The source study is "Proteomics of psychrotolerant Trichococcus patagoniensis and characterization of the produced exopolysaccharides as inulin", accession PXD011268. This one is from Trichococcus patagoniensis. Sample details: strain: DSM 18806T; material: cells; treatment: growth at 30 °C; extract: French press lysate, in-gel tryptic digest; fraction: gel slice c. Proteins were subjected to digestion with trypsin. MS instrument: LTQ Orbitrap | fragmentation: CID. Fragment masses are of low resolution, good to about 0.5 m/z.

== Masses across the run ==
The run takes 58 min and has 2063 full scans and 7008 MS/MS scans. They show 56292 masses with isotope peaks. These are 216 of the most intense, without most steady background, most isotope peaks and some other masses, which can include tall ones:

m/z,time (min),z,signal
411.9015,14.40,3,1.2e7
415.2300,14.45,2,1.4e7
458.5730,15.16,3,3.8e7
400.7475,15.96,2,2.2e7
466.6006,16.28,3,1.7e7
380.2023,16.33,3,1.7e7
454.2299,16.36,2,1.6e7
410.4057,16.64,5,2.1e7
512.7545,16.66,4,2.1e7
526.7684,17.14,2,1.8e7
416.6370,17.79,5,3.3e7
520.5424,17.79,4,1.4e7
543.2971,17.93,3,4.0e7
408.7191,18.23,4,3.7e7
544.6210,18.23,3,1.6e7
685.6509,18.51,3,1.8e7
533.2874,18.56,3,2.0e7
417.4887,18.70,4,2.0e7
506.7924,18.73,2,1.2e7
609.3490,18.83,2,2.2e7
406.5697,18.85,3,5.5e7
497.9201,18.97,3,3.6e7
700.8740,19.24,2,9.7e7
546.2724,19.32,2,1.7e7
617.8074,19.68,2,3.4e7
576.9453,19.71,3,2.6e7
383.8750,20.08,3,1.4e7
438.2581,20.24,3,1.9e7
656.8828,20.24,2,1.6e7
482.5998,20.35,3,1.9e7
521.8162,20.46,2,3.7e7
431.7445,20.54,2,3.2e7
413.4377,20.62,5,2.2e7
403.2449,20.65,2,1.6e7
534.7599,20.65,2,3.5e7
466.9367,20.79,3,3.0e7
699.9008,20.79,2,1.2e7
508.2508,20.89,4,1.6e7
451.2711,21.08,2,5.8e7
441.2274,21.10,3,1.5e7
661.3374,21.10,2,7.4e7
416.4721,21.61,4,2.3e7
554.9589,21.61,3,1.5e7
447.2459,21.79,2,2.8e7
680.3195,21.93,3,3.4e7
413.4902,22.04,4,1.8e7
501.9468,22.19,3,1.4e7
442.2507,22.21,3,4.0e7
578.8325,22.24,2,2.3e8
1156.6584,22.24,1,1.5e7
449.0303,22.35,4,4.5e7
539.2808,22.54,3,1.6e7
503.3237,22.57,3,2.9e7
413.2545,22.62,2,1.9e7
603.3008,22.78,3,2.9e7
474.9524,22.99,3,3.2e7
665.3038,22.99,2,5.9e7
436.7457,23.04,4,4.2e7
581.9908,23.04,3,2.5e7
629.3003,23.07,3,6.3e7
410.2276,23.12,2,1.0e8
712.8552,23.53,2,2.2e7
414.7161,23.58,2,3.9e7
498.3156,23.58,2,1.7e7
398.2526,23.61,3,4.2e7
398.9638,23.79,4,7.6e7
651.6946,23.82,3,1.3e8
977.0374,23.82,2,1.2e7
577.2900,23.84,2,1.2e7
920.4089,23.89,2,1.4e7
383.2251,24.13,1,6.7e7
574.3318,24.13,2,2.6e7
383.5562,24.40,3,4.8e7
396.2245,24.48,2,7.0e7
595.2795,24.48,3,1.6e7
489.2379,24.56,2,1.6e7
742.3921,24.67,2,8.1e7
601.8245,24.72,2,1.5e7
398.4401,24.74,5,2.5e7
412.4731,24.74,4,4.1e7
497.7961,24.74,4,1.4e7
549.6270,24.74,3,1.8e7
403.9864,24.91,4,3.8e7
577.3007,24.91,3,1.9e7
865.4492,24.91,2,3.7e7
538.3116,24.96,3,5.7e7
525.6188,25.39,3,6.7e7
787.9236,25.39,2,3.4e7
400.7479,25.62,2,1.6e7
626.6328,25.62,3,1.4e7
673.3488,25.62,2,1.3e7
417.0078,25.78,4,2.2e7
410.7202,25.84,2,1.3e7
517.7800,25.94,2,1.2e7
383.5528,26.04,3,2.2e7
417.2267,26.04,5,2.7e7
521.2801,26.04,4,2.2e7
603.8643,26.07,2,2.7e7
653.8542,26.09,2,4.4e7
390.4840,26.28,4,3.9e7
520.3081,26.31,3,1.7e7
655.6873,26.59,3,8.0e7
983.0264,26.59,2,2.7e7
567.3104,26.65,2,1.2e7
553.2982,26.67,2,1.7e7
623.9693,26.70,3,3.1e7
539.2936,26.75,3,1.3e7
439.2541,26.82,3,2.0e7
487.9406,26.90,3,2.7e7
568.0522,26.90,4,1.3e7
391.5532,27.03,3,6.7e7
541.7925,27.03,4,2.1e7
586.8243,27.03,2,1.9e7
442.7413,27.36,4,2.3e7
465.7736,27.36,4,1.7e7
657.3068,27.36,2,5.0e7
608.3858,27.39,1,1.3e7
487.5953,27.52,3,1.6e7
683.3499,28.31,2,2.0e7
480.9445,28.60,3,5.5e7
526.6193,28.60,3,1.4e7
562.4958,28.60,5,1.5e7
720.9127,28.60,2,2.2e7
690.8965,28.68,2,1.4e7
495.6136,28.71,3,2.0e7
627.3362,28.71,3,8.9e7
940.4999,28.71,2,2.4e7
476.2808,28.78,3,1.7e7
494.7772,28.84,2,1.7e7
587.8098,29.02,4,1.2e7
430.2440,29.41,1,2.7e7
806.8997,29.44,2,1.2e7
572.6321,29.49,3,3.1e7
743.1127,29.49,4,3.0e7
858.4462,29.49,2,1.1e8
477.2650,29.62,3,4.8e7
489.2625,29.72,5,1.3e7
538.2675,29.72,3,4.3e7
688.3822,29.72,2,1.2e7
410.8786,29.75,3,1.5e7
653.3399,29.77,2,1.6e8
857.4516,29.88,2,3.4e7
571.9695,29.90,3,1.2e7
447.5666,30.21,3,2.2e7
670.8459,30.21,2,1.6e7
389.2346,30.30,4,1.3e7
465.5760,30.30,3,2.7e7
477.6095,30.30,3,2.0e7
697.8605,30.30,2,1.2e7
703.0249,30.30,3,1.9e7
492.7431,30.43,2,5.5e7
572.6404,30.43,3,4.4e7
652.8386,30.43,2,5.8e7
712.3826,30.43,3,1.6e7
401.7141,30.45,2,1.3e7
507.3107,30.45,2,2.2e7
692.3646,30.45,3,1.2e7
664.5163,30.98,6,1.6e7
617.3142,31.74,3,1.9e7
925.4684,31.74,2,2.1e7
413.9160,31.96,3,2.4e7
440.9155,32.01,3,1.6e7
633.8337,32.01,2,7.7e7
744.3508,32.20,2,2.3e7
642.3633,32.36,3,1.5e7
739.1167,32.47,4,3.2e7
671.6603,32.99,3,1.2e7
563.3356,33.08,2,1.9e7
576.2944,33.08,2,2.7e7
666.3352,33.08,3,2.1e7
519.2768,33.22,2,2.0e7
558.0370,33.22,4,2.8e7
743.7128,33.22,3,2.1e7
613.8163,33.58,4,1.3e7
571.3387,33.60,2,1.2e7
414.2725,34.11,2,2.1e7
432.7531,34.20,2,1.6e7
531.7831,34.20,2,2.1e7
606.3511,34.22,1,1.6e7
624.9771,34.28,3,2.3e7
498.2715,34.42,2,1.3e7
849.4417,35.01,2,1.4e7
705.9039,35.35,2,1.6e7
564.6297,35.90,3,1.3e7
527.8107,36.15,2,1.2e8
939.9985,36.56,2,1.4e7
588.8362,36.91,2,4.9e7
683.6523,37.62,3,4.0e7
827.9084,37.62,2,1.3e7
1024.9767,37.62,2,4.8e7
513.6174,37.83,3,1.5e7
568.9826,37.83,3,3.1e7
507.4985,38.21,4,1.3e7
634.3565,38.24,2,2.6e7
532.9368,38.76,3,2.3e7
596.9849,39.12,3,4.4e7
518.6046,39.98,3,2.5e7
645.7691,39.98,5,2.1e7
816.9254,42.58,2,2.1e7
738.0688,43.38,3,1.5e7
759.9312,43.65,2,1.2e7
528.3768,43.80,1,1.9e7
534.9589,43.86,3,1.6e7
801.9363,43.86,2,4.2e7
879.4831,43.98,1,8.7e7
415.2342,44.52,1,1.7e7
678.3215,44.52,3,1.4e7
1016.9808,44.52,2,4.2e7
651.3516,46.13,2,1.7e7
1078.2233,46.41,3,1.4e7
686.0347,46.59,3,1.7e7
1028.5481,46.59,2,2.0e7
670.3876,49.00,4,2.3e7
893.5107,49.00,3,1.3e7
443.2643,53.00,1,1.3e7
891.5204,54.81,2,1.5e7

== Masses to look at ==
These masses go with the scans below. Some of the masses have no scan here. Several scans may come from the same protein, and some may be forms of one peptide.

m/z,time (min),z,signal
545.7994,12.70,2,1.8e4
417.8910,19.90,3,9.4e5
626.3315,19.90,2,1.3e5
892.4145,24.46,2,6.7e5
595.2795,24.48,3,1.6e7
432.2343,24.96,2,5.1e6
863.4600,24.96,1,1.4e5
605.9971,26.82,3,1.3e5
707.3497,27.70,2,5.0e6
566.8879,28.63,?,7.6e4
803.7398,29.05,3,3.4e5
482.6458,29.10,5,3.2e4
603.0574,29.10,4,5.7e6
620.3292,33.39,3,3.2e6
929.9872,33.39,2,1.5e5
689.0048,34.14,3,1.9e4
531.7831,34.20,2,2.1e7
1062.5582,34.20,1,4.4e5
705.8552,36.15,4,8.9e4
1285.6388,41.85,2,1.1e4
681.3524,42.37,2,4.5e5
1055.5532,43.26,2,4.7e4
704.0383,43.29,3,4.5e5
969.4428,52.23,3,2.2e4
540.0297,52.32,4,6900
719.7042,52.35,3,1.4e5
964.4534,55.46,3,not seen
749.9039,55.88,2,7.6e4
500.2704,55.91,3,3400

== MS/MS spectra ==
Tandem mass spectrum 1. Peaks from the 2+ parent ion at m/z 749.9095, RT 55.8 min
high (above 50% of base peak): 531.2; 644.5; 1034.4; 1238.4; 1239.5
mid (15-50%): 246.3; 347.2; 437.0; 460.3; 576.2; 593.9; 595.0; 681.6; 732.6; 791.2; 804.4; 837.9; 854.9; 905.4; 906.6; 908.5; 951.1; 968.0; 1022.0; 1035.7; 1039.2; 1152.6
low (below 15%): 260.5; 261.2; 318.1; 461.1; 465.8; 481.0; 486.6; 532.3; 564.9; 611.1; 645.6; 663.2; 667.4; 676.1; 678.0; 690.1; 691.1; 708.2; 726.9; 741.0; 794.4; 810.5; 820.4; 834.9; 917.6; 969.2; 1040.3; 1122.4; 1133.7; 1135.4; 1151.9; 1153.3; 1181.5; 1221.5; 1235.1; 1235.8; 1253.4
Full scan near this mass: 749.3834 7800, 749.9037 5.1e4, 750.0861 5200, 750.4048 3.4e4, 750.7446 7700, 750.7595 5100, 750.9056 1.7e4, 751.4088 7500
Ion assignments: 347.2 = y3 +TAR; 460.3 = y4 +L; 531.2 = y5 +A; 644.5 = y6 +I; 791.2 = y7 +F; 905.4 = y8 +N; 1034.4 = y9 +E; 1181.5 = y10 +F; 1238.4 = y11 +G; 261.2 = b2 +FI; 318.1 = b3 +G; 593.9 = b5 +FE; 708.2 = b6 +N; 1039.2 = b9 +FIA; 1152.6 = b10 +L; 1253.4 = b11 +T; 1221.5 = y11-17; 667.4 = y12-18^2; 576.2 = b5-18; 690.1 = b6-18; 691.1 = b6-17; 1135.4 = b10-17; 437.0 = a4; 741.0 = p-18^2; 532.3 = y5 13C; 645.6 = y6 13C; 906.6 = y8 13C; 1040.3 = b9 13C; 1239.5 = y11 13C
Suggested sequence: FIGFENFIALTAR
Conf.: high, 99%

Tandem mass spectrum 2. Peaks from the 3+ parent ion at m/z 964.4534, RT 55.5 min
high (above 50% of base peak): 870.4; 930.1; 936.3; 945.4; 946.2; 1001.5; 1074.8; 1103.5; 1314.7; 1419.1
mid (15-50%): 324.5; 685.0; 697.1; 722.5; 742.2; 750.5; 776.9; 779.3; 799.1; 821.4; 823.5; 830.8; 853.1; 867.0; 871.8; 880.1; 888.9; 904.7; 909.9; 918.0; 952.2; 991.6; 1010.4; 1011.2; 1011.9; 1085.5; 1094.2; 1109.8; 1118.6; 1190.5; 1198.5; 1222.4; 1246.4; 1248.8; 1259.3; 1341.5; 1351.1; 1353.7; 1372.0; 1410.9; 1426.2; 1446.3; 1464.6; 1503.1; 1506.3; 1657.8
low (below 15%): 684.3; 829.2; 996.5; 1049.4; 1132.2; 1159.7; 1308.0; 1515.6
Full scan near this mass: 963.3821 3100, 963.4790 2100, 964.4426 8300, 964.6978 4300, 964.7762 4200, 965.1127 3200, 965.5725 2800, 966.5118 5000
Ion assignments: 742.2 = y6; 870.4 = y7 +Q; 1001.5 = y8 +M; 722.5 = y12^2; 1103.5 = y18^2; 1259.3 = y21^2 +ALQ; 799.1 = b7; 946.2 = b8 +F; 1132.2 = b9 +W; 888.9 = b15^2; 945.4 = b16^2 +L; 1011.2 = b17^2 +M; 1074.8 = b18^2 +Q; 1118.6 = b19^2 +S; 1308.0 = b22^2 +YDT; 823.5 = b14-18^2; 936.3 = b16-18^2; 880.1 = y15^2 or b15-18^2
Suggested sequence: MIQALQNFWADQGC[Carbamidomethyl]LLMQSYDTEK at M+1
Conf.: fairly high, 90%

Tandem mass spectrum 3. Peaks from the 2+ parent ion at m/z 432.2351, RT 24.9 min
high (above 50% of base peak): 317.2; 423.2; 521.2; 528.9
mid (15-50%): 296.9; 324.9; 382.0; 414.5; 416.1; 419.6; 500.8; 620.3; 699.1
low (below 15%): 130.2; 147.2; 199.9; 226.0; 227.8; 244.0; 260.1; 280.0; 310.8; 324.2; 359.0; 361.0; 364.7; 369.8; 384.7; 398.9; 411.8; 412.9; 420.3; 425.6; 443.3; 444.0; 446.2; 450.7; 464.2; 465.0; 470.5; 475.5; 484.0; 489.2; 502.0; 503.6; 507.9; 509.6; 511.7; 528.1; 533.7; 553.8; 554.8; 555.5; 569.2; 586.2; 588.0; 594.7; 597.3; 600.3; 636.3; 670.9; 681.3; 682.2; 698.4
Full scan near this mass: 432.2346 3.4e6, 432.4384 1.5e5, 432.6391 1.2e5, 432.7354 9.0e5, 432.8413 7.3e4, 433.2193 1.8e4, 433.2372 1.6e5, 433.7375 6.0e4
Ion assignments: 147.2 = y1 +K; 260.1 = y2 +L; 317.2 = y3 +G; 464.2 = y4 +F; 521.2 = y5 +G; 620.3 = y6 +V; 244.0 = b2 +EN; 226.0 = b2-18; 586.2 = b6-18; 423.2 = p-18^2; 465.0 = y4 13C
Suggested sequence: ENVGFGLK
Conf.: high, 99%

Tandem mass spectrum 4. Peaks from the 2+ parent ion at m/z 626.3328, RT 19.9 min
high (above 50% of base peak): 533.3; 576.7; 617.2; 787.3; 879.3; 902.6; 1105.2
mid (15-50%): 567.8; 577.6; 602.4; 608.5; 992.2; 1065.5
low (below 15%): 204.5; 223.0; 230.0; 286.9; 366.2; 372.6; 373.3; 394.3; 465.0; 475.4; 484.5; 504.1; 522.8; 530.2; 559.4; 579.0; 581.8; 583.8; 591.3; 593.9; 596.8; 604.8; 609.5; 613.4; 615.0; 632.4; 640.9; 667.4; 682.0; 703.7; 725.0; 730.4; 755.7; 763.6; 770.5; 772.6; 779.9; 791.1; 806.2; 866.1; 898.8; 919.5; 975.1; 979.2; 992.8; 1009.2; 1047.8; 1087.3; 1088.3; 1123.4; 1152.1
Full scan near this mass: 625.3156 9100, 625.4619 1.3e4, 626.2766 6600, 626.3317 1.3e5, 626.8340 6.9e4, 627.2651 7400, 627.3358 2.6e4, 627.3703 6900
Ion assignments: 373.3 = y3 +ILK; 602.4 = y5 +ND; 730.4 = y6 +K; 787.3 = y7 +G; 394.3 = y7^2; 902.6 = y8 +D; 1065.5 = y9 +Y; 533.3 = y9^2; 576.7 = y10^2 +S; 465.0 = b4; 879.3 = b8; 992.2 = b9 +I; 1105.2 = b10 +L; 770.5 = y7-17; 567.8 = y10-18^2; 504.1 = b5-18; 632.4 = b6-18; 1087.3 = b10-18; 1088.3 = b10-17; 617.2 = p-18^2
Suggested sequence: VSYDGKNDILK
Conf.: high, 99%

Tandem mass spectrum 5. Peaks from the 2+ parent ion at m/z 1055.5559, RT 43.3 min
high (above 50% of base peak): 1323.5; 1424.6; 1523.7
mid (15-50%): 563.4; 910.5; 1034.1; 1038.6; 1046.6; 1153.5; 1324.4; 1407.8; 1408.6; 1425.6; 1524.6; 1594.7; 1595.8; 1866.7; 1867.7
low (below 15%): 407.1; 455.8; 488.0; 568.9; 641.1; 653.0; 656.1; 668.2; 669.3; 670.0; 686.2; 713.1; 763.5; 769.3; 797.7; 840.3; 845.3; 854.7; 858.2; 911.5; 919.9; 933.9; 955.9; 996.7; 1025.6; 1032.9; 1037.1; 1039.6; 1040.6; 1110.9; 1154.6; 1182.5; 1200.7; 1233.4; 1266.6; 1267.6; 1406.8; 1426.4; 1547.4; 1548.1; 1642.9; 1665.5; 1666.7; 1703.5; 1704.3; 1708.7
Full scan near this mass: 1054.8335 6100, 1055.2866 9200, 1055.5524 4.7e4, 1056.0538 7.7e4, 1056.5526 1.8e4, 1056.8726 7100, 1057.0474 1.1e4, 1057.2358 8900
Ion assignments: 407.1 = y3 +YPK; 563.4 = y4 +R; 763.5 = y6 +AE; 910.5 = y7 +F; 1153.5 = y9 +NE; 1266.6 = y10 +L; 1323.5 = y11 +G; 1424.6 = y12 +T; 713.1 = y12^2; 1523.7 = y13 +V; 1594.7 = y14 +A; 797.7 = y14^2; 854.7 = y15^2 +L; 919.9 = y16^2 +M; 955.9 = y17^2 +A; 686.2 = b7; 1200.7 = b12; 1866.7 = b17; 933.9 = b17^2; 1406.8 = y12-18; 845.3 = y15-18^2; 668.2 = b7-18; 769.3 = b8-18; 1182.5 = b12-18; 488.0 = a5; 1046.6 = p-18^2; 669.3 = b7-18 13C; 911.5 = y7 13C; 1154.6 = y9 13C; 1267.6 = y10 13C; 1324.4 = y11 13C; 1425.6 = y12 13C; 1524.6 = y13 13C; 1595.8 = y14 13C; 1867.7 = b17 13C
Suggested sequence: VTAMLAVTGLNEFAERYPK
Conf.: high, 99%

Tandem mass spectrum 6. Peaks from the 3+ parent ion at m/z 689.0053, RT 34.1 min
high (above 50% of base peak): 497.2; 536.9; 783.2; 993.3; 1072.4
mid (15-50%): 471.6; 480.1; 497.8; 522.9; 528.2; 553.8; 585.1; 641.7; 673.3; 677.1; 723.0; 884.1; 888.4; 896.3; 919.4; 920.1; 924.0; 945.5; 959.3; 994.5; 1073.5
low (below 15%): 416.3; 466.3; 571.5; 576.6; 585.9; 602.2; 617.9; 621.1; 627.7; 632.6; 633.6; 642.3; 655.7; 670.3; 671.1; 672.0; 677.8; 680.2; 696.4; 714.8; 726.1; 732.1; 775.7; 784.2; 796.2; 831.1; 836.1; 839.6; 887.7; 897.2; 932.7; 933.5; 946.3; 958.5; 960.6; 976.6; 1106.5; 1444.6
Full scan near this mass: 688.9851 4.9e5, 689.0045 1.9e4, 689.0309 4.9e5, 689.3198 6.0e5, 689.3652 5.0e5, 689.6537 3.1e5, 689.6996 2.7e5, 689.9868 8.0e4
Ion assignments: nothing assigned
Suggested sequence: no reliable match

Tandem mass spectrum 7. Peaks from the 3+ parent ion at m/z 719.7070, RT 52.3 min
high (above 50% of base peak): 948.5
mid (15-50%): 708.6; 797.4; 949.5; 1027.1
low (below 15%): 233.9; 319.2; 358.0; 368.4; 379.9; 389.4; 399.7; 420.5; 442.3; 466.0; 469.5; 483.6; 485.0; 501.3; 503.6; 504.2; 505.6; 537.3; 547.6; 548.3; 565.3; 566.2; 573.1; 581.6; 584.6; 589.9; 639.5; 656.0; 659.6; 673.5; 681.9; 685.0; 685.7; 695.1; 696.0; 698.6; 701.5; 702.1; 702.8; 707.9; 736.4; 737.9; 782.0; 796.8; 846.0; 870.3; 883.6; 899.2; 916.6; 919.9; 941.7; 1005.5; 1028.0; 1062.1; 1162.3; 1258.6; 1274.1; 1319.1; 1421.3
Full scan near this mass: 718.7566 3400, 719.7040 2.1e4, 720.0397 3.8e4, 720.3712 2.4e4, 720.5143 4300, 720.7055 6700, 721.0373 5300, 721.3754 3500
Ion assignments: 389.4 = y3 +TIR; 639.5 = y5 +HL; 736.4 = y6 +P; 883.6 = y7 +F; 442.3 = y7^2; 797.4 = y13^2; 919.9 = y15^2 +M[Oxidation]V; 948.5 = y16^2 +G; 681.9 = y17^3 +F; 319.2 = b3 +NFG; 466.0 = b4 +M[Oxidation]; 565.3 = b5 +V; 899.2 = a8
Suggested sequence: NFGM[Oxidation]VFQSYALFPHLTIR
Conf.: high, 99%

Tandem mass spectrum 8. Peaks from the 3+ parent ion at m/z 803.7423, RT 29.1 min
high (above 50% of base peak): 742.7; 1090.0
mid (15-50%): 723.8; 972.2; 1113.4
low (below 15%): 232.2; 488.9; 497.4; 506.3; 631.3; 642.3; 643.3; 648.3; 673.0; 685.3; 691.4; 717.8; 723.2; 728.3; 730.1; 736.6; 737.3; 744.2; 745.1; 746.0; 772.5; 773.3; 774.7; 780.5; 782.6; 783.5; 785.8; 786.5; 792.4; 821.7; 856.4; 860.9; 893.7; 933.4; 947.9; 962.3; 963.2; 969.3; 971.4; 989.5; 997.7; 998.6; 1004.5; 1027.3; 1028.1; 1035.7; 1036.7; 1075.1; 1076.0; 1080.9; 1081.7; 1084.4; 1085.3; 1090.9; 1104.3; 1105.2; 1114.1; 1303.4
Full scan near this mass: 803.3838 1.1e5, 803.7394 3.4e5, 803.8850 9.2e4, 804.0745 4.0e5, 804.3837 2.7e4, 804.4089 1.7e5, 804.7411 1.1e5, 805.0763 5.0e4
Ion assignments: 232.2 = y2 +GR; 506.3 = y9^2; 737.3 = y13^2; 971.4 = y17^2; 648.3 = y17^3; 1084.4 = y19^2 +PE; 723.8 = y19^3; 1113.4 = y20^2 +G; 742.7 = y20^3; 1090.0 = b20^2; 1104.3 = y20-18^2
Suggested sequence: AIGPEPWNAAYVEPSRRPADGR
Conf.: fairly high, 90%

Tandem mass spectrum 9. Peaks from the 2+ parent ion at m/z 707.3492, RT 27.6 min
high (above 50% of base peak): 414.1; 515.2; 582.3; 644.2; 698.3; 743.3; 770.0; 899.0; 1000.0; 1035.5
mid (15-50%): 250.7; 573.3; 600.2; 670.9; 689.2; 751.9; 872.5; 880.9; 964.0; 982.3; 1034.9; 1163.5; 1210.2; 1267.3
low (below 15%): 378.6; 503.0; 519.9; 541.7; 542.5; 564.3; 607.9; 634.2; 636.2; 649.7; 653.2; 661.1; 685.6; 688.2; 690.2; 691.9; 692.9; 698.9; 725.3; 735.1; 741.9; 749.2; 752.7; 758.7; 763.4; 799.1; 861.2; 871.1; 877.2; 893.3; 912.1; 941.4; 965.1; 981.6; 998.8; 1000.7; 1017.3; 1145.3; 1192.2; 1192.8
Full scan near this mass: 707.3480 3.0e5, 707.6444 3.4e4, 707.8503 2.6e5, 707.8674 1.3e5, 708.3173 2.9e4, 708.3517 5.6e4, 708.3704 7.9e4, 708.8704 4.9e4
Ion assignments: 414.1 = y4; 515.2 = y5 +T; 644.2 = y6 +E; 743.3 = y7 +V; 872.5 = y8 +E; 1035.5 = y9 +Y; 1163.5 = y10 +Q; 582.3 = y10^2; 250.7 = b2 +SY; 670.9 = b5 +QYE; 770.0 = b6 +V; 899.0 = b7 +E; 1000.0 = b8 +T; 1210.2 = b10 +PL; 1267.3 = b11 +G; 1017.3 = y9-18; 1145.3 = y10-18; 653.2 = b5-18; 982.3 = b8-18; 1192.2 = b10-18; 871.1 = a7; 698.3 = p-18^2
Suggested sequence: SYQYEVETPLGK
Conf.: high, 99%

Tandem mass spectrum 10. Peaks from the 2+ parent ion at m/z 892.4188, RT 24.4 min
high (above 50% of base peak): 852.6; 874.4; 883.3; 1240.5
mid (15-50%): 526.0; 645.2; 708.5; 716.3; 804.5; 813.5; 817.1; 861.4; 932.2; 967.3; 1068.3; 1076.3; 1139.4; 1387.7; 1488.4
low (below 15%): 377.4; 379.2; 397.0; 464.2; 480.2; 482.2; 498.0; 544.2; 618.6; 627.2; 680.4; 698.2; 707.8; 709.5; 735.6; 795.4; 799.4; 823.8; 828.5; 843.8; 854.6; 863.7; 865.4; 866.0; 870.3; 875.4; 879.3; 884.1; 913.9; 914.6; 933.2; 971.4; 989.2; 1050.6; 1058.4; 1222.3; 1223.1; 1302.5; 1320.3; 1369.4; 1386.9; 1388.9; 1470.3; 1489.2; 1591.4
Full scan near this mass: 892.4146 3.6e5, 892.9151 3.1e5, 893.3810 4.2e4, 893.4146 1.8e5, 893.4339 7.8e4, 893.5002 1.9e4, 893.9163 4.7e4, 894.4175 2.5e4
Ion assignments: 464.2 = y4; 708.5 = y6 +PF; 795.4 = y7 +S; 852.6 = y8 +G; 967.3 = y9 +D; 1068.3 = y10 +T; 1139.4 = y11 +A; 1240.5 = y12 +T; 1387.7 = y13 +F; 1488.4 = y14 +T; 813.5 = y15^2 +H; 863.7 = y16^2 +T; 397.0 = b4; 544.2 = b5 +F; 645.2 = b6 +T; 716.3 = b7 +A; 817.1 = b8 +T; 932.2 = b9 +D; 989.2 = b10 +G; 1076.3 = b11 +S; 1320.3 = b13 +PF; 1222.3 = y12-18; 1369.4 = y13-18; 379.2 = b4-18; 526.0 = b5-18; 627.2 = b6-18; 698.2 = b7-18; 799.4 = b8-18; 971.4 = b10-18; 1058.4 = b11-18; 1302.5 = b13-18; 1591.4 = b16-18; 883.3 = p-18^2; 709.5 = y6 13C; 933.2 = b9 13C; 1489.2 = y14 13C
Suggested sequence: GTHTFTATDGSPFSTTR
Conf.: high, 99%

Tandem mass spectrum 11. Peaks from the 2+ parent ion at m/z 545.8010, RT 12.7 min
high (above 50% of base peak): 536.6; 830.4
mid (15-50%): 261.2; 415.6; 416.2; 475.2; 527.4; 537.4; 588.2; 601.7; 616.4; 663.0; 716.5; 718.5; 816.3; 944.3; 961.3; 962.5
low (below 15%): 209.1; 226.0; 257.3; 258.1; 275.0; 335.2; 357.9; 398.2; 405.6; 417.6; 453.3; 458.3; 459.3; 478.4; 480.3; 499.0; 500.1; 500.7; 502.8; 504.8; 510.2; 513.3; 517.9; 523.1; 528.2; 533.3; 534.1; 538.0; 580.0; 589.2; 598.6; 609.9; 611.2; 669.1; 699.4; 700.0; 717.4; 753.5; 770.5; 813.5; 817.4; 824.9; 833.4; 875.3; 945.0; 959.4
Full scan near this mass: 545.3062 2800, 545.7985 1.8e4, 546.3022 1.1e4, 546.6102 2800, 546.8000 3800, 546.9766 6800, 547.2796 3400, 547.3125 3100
Ion assignments: 275.0 = y2 +QK; 475.2 = y4 +TV; 588.2 = y5 +L; 716.5 = y6 +K; 830.4 = y7 +N; 416.2 = y7^2; 959.4 = y8 +E; 480.3 = y8^2; 261.2 = b2 +ME; 816.3 = b7; 944.3 = b8 +Q; 258.1 = y2-17; 813.5 = y7-17; 357.9 = b3-17; 536.6 = p-18^2; 589.2 = y5 13C; 817.4 = b7 13C
Suggested sequence: MENKLTVQK
Conf.: high, 99%

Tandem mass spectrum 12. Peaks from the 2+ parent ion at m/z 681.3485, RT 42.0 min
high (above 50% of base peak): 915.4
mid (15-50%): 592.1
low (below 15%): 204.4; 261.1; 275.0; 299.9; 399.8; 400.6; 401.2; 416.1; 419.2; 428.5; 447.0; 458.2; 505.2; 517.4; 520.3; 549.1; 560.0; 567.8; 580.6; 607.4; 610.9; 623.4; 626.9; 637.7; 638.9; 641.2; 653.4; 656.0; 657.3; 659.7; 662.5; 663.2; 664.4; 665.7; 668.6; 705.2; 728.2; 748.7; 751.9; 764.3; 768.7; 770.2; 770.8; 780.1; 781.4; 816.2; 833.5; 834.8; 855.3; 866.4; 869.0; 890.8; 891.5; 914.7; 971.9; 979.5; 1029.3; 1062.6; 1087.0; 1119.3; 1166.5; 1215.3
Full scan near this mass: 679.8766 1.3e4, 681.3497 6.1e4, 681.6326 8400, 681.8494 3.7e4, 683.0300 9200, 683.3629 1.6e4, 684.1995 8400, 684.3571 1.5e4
Ion assignments: 275.0 = y2 +QK; 505.2 = y4 +DD; 592.1 = y5 +S; 705.2 = y6 +L; 915.4 = y8 +PL; 1119.3 = y10 +GF; 447.0 = b4; 657.3 = b6 +PL; 419.2 = a4
Suggested sequence: ELGFPLLSDDQK
Conf.: high, 99%

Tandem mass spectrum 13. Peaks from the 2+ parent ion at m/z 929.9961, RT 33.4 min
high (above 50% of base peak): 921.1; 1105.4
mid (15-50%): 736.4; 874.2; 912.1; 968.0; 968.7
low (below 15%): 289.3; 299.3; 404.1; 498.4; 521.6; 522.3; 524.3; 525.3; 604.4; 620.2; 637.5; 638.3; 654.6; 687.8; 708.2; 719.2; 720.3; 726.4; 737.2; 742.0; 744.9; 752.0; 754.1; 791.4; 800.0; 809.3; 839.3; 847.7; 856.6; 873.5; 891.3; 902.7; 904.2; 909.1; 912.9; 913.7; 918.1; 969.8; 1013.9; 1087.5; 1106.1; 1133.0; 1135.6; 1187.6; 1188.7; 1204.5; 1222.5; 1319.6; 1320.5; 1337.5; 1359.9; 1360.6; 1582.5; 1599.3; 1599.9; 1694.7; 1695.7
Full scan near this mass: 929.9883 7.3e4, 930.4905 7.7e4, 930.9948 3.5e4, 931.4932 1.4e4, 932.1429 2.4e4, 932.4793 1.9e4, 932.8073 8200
Ion assignments: 522.3 = y4; 1105.4 = y9; 1204.5 = y10 +V; 687.8 = y12^2 +GL; 744.9 = y13^2 +N; 809.3 = y14^2 +E; 754.1 = b7; 891.3 = b8 +H; 1222.5 = b11 +PAY; 1337.5 = b12 +D; 620.2 = y5-17; 1087.5 = y9-18; 1187.6 = y10-17; 525.3 = b5-17; 873.5 = b8-18; 874.2 = b8-17; 1319.6 = b12-18; 1582.5 = b14-17; 791.4 = b14-18^2; 1694.7 = b15-18; 1695.7 = b15-17; 726.4 = a7; 637.5 = y5 or b6-18; 921.1 = p-18^2; 1188.7 = y10-17 13C
Suggested sequence: QIENGLVHPAYDYVLK
Conf.: high, 99%

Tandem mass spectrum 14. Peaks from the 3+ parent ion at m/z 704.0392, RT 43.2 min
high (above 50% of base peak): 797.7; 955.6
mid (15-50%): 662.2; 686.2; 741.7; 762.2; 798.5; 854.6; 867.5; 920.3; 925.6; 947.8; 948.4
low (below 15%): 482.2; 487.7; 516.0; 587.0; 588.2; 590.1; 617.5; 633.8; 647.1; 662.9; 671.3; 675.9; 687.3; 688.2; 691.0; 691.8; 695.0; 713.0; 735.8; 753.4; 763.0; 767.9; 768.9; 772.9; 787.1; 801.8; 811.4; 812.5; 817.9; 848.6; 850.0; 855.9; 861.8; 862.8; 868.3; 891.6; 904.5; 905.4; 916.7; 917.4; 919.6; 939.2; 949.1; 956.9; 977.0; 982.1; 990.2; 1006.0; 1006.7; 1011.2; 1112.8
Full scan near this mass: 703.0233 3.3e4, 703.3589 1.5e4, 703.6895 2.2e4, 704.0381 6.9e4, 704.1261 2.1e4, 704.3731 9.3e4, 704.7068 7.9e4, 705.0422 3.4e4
Same neutral mass as scan 5, at another charge and at about the same time. Shared peaks include scan 5's b7, y12^2, y14^2, y15^2, y16^2 and y17^2.
Ion assignments: 633.8 = y10^2; 662.2 = y11^2 +G; 713.0 = y12^2 +T; 762.2 = y13^2 +V; 797.7 = y14^2 +A; 854.6 = y15^2 +L; 920.3 = y16^2 +M; 955.6 = y17^2 +A; 1006.0 = y18^2 +T; 516.0 = b5; 587.0 = b6 +A; 686.2 = b7 +V; 787.1 = b8 +T; 687.3 = b7 13C
Suggested sequence: VTAMLAVTGLNEFAERYPK
Conf.: high, 99%

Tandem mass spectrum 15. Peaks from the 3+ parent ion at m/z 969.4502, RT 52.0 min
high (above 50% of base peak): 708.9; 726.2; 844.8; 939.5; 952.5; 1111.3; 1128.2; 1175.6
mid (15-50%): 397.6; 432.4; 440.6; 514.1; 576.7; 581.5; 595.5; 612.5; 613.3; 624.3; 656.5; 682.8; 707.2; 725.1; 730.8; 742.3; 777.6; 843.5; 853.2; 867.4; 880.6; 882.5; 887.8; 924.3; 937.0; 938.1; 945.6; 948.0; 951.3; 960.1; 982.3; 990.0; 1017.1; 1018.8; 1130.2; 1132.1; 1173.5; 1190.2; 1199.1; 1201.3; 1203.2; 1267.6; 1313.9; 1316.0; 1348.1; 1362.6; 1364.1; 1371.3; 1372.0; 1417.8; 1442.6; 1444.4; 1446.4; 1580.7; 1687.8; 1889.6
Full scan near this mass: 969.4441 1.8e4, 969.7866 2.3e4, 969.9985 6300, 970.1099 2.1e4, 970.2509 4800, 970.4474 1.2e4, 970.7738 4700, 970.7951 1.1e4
Ion assignments: 742.3 = y6; 1017.1 = y8 +M[Oxidation]Q; 1130.2 = y9 +L; 730.8 = y12^2 +GC[Carbamidomethyl]L; 887.8 = y15^2 +ADQ; 1111.3 = y18^2 +NFW; 1175.6 = y19^2 +Q; 1267.6 = y21^2 +AL; 1132.1 = b9; 1203.2 = b10 +A; 1446.4 = b12 +DQ; 1889.6 = b16; 945.6 = b16^2; 1018.8 = b17^2 +M[Oxidation]; 1316.0 = b22^2; 853.2 = y7-17; 1371.3 = b23-18^2
Suggested sequence: MIQALQNFWADQGC[Carbamidomethyl]LLM[Oxidation]QSYDTEK
Conf.: fairly high, 90%

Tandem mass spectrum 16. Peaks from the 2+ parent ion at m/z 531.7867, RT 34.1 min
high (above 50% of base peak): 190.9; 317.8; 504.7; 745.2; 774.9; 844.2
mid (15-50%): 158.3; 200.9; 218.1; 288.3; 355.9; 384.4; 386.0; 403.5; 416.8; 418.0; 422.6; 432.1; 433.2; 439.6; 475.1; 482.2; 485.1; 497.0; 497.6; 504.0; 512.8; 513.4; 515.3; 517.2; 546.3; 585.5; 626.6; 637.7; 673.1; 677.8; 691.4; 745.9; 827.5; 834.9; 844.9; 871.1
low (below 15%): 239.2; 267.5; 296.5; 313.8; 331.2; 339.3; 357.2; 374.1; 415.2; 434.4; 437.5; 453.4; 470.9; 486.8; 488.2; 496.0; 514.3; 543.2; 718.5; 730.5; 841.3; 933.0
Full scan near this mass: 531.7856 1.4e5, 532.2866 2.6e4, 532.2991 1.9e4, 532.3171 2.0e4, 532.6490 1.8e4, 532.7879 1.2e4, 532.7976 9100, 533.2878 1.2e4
Ion assignments: 288.3 = y2 +IR; 517.2 = y4 +ND; 745.2 = y6 +DL; 844.2 = y7 +V; 422.6 = y7^2; 433.2 = b4; 546.3 = b5 +L; 386.0 = y3-17; 200.9 = b2-18; 415.2 = b4-18; 190.9 = a2
Suggested sequence: AFVDLNDIR
Conf.: high, 99%

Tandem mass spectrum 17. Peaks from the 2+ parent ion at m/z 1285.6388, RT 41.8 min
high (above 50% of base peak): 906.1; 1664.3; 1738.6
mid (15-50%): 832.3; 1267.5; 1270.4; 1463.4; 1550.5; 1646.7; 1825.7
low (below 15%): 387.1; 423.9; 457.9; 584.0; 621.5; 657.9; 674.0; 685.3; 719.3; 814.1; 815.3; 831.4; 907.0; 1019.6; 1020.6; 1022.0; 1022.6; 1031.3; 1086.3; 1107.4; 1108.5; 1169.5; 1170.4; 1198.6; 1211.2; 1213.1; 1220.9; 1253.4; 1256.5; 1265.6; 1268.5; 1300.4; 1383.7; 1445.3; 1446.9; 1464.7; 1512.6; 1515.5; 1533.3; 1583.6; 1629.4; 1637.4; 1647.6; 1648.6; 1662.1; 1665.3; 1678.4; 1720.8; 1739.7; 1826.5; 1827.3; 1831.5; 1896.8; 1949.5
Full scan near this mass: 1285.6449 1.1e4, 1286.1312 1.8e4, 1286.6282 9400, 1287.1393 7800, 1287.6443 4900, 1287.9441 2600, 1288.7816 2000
Ion assignments: 621.5 = y5; 906.1 = y8 +PST; 1020.6 = y9 +N; 1107.4 = y10 +S; 1270.4 = y11 +Y; 1383.7 = y12 +I; 1512.6 = y13 +E; 1738.6 = y15 +PE; 1825.7 = y16 +S; 1896.8 = y17 +A; 1022.6 = y18^2 +F; 1086.3 = y19^2 +Q; 674.0 = b6; 832.3 = b8 +AS; 1300.4 = b12; 1463.4 = b13 +Y; 1550.5 = b14 +S; 1664.3 = b15 +N; 1253.4 = y11-17; 1720.8 = y15-18; 814.1 = b8-18; 815.3 = b8-17; 1169.5 = b11-18; 1170.4 = b11-17; 1646.7 = b15-18; 907.0 = y8 13C; 1108.5 = y10 13C; 1665.3 = b15 13C; 1739.7 = y15 13C; 1826.5 = y16 13C
Suggested sequence: GVIEQFASPEEIYSNPSTEFVAR
Conf.: fairly high, 90%

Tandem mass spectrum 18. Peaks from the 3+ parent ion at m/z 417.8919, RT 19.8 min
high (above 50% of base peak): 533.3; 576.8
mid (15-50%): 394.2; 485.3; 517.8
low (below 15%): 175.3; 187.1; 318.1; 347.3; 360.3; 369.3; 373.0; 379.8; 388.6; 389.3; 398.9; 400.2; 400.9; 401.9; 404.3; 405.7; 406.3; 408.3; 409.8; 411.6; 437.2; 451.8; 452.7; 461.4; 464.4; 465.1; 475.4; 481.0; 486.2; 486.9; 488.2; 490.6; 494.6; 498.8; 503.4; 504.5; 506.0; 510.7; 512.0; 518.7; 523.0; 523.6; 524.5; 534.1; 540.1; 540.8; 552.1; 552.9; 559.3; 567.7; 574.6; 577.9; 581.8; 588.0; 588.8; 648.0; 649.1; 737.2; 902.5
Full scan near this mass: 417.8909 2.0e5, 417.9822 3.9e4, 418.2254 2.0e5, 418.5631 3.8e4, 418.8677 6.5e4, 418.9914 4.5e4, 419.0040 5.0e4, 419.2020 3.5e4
The same neutral mass as scan 4, at another charge and at about the same time. Shared peaks include scan 4's b4, y7^2, y9^2 and y10^2.
Ion assignments: 394.2 = y7^2; 451.8 = y8^2 +D; 533.3 = y9^2 +Y; 576.8 = y10^2 +S; 465.1 = b4
Suggested sequence: VSYDGKNDILK
Conf.: high, 99%

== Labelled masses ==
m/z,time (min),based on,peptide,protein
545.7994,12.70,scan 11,MENKLTVQK,glyQ
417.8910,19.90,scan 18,VSYDGKNDILK,Putative spermidine/putrescine transport system ATP-binding protein (A0A2T5IIE2)
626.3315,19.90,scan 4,VSYDGKNDILK,Putative spermidine/putrescine transport system ATP-binding protein (A0A2T5IIE2)
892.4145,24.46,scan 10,GTHTFTATDGSPFSTTR,Putative spermidine/putrescine transport system ATP-binding protein (A0A2T5IIE2)
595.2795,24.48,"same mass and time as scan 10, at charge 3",GTHTFTATDGSPFSTTR,Putative spermidine/putrescine transport system ATP-binding protein (A0A2T5IIE2)
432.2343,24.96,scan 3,ENVGFGLK,Putative spermidine/putrescine transport system ATP-binding protein (A0A2T5IIE2)
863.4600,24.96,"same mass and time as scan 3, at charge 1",ENVGFGLK,Putative spermidine/putrescine transport system ATP-binding protein (A0A2T5IIE2)
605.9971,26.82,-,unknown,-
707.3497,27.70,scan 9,SYQYEVETPLGK,Putative spermidine/putrescine transport system ATP-binding protein (A0A2T5IIE2)
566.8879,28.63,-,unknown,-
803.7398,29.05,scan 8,AIGPEPWNAAYVEPSRRPADGR,glyQ
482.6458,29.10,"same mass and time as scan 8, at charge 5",AIGPEPWNAAYVEPSRRPADGR,glyQ
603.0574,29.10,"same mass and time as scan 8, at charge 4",AIGPEPWNAAYVEPSRRPADGR,glyQ
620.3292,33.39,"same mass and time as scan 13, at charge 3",QIENGLVHPAYDYVLK,glyQ
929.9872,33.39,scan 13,QIENGLVHPAYDYVLK,glyQ
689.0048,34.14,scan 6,unknown,-
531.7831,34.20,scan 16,AFVDLNDIR,Putative spermidine/putrescine transport system ATP-binding protein (A0A2T5IIE2)
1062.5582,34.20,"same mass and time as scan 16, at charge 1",AFVDLNDIR,Putative spermidine/putrescine transport system ATP-binding protein (A0A2T5IIE2)
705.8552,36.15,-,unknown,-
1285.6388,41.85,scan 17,GVIEQFASPEEIYSNPSTEFVAR,Putative spermidine/putrescine transport system ATP-binding protein (A0A2T5IIE2)
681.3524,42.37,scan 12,ELGFPLLSDDQK,glyQ
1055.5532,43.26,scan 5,VTAMLAVTGLNEFAERYPK,Putative spermidine/putrescine transport system ATP-binding protein (A0A2T5IIE2)
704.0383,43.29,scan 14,VTAMLAVTGLNEFAERYPK,Putative spermidine/putrescine transport system ATP-binding protein (A0A2T5IIE2)
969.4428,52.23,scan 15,MIQALQNFWADQGC[Carbamidomethyl]LLM[Oxidation]QSYDTEK,glyQ
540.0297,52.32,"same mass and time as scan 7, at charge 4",NFGM[Oxidation]VFQSYALFPHLTIR,Putative spermidine/putrescine transport system ATP-binding protein (A0A2T5IIE2)
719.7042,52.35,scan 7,NFGM[Oxidation]VFQSYALFPHLTIR,Putative spermidine/putrescine transport system ATP-binding protein (A0A2T5IIE2)
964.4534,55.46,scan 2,MIQALQNFWADQGC[Carbamidomethyl]LLMQSYDTEK at M+1,glyQ
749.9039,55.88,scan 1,FIGFENFIALTAR,Putative spermidine/putrescine transport system ATP-binding protein (A0A2T5IIE2)
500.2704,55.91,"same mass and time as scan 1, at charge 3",FIGFENFIALTAR,Putative spermidine/putrescine transport system ATP-binding protein (A0A2T5IIE2)

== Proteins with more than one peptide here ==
- Scans 1, 3, 4, 5, 7, 9, 10, 14, 16, 17 and 18: 9 peptides of Putative spermidine/putrescine transport system ATP-binding protein (C8U37_11316, A0A2T5IIE2). These scans cover residues 2-21, 77-102, 115-133, 211-263 and 305-316 of its 345 residues.
- Scans 2, 8, 11, 12, 13 and 15: 5 peptides of Glycine--tRNA ligase alpha subunit (glyQ, A0A2T5IKB3). These scans cover residues 1-33, 46-67, 227-242 and 285-296 of its 303 residues.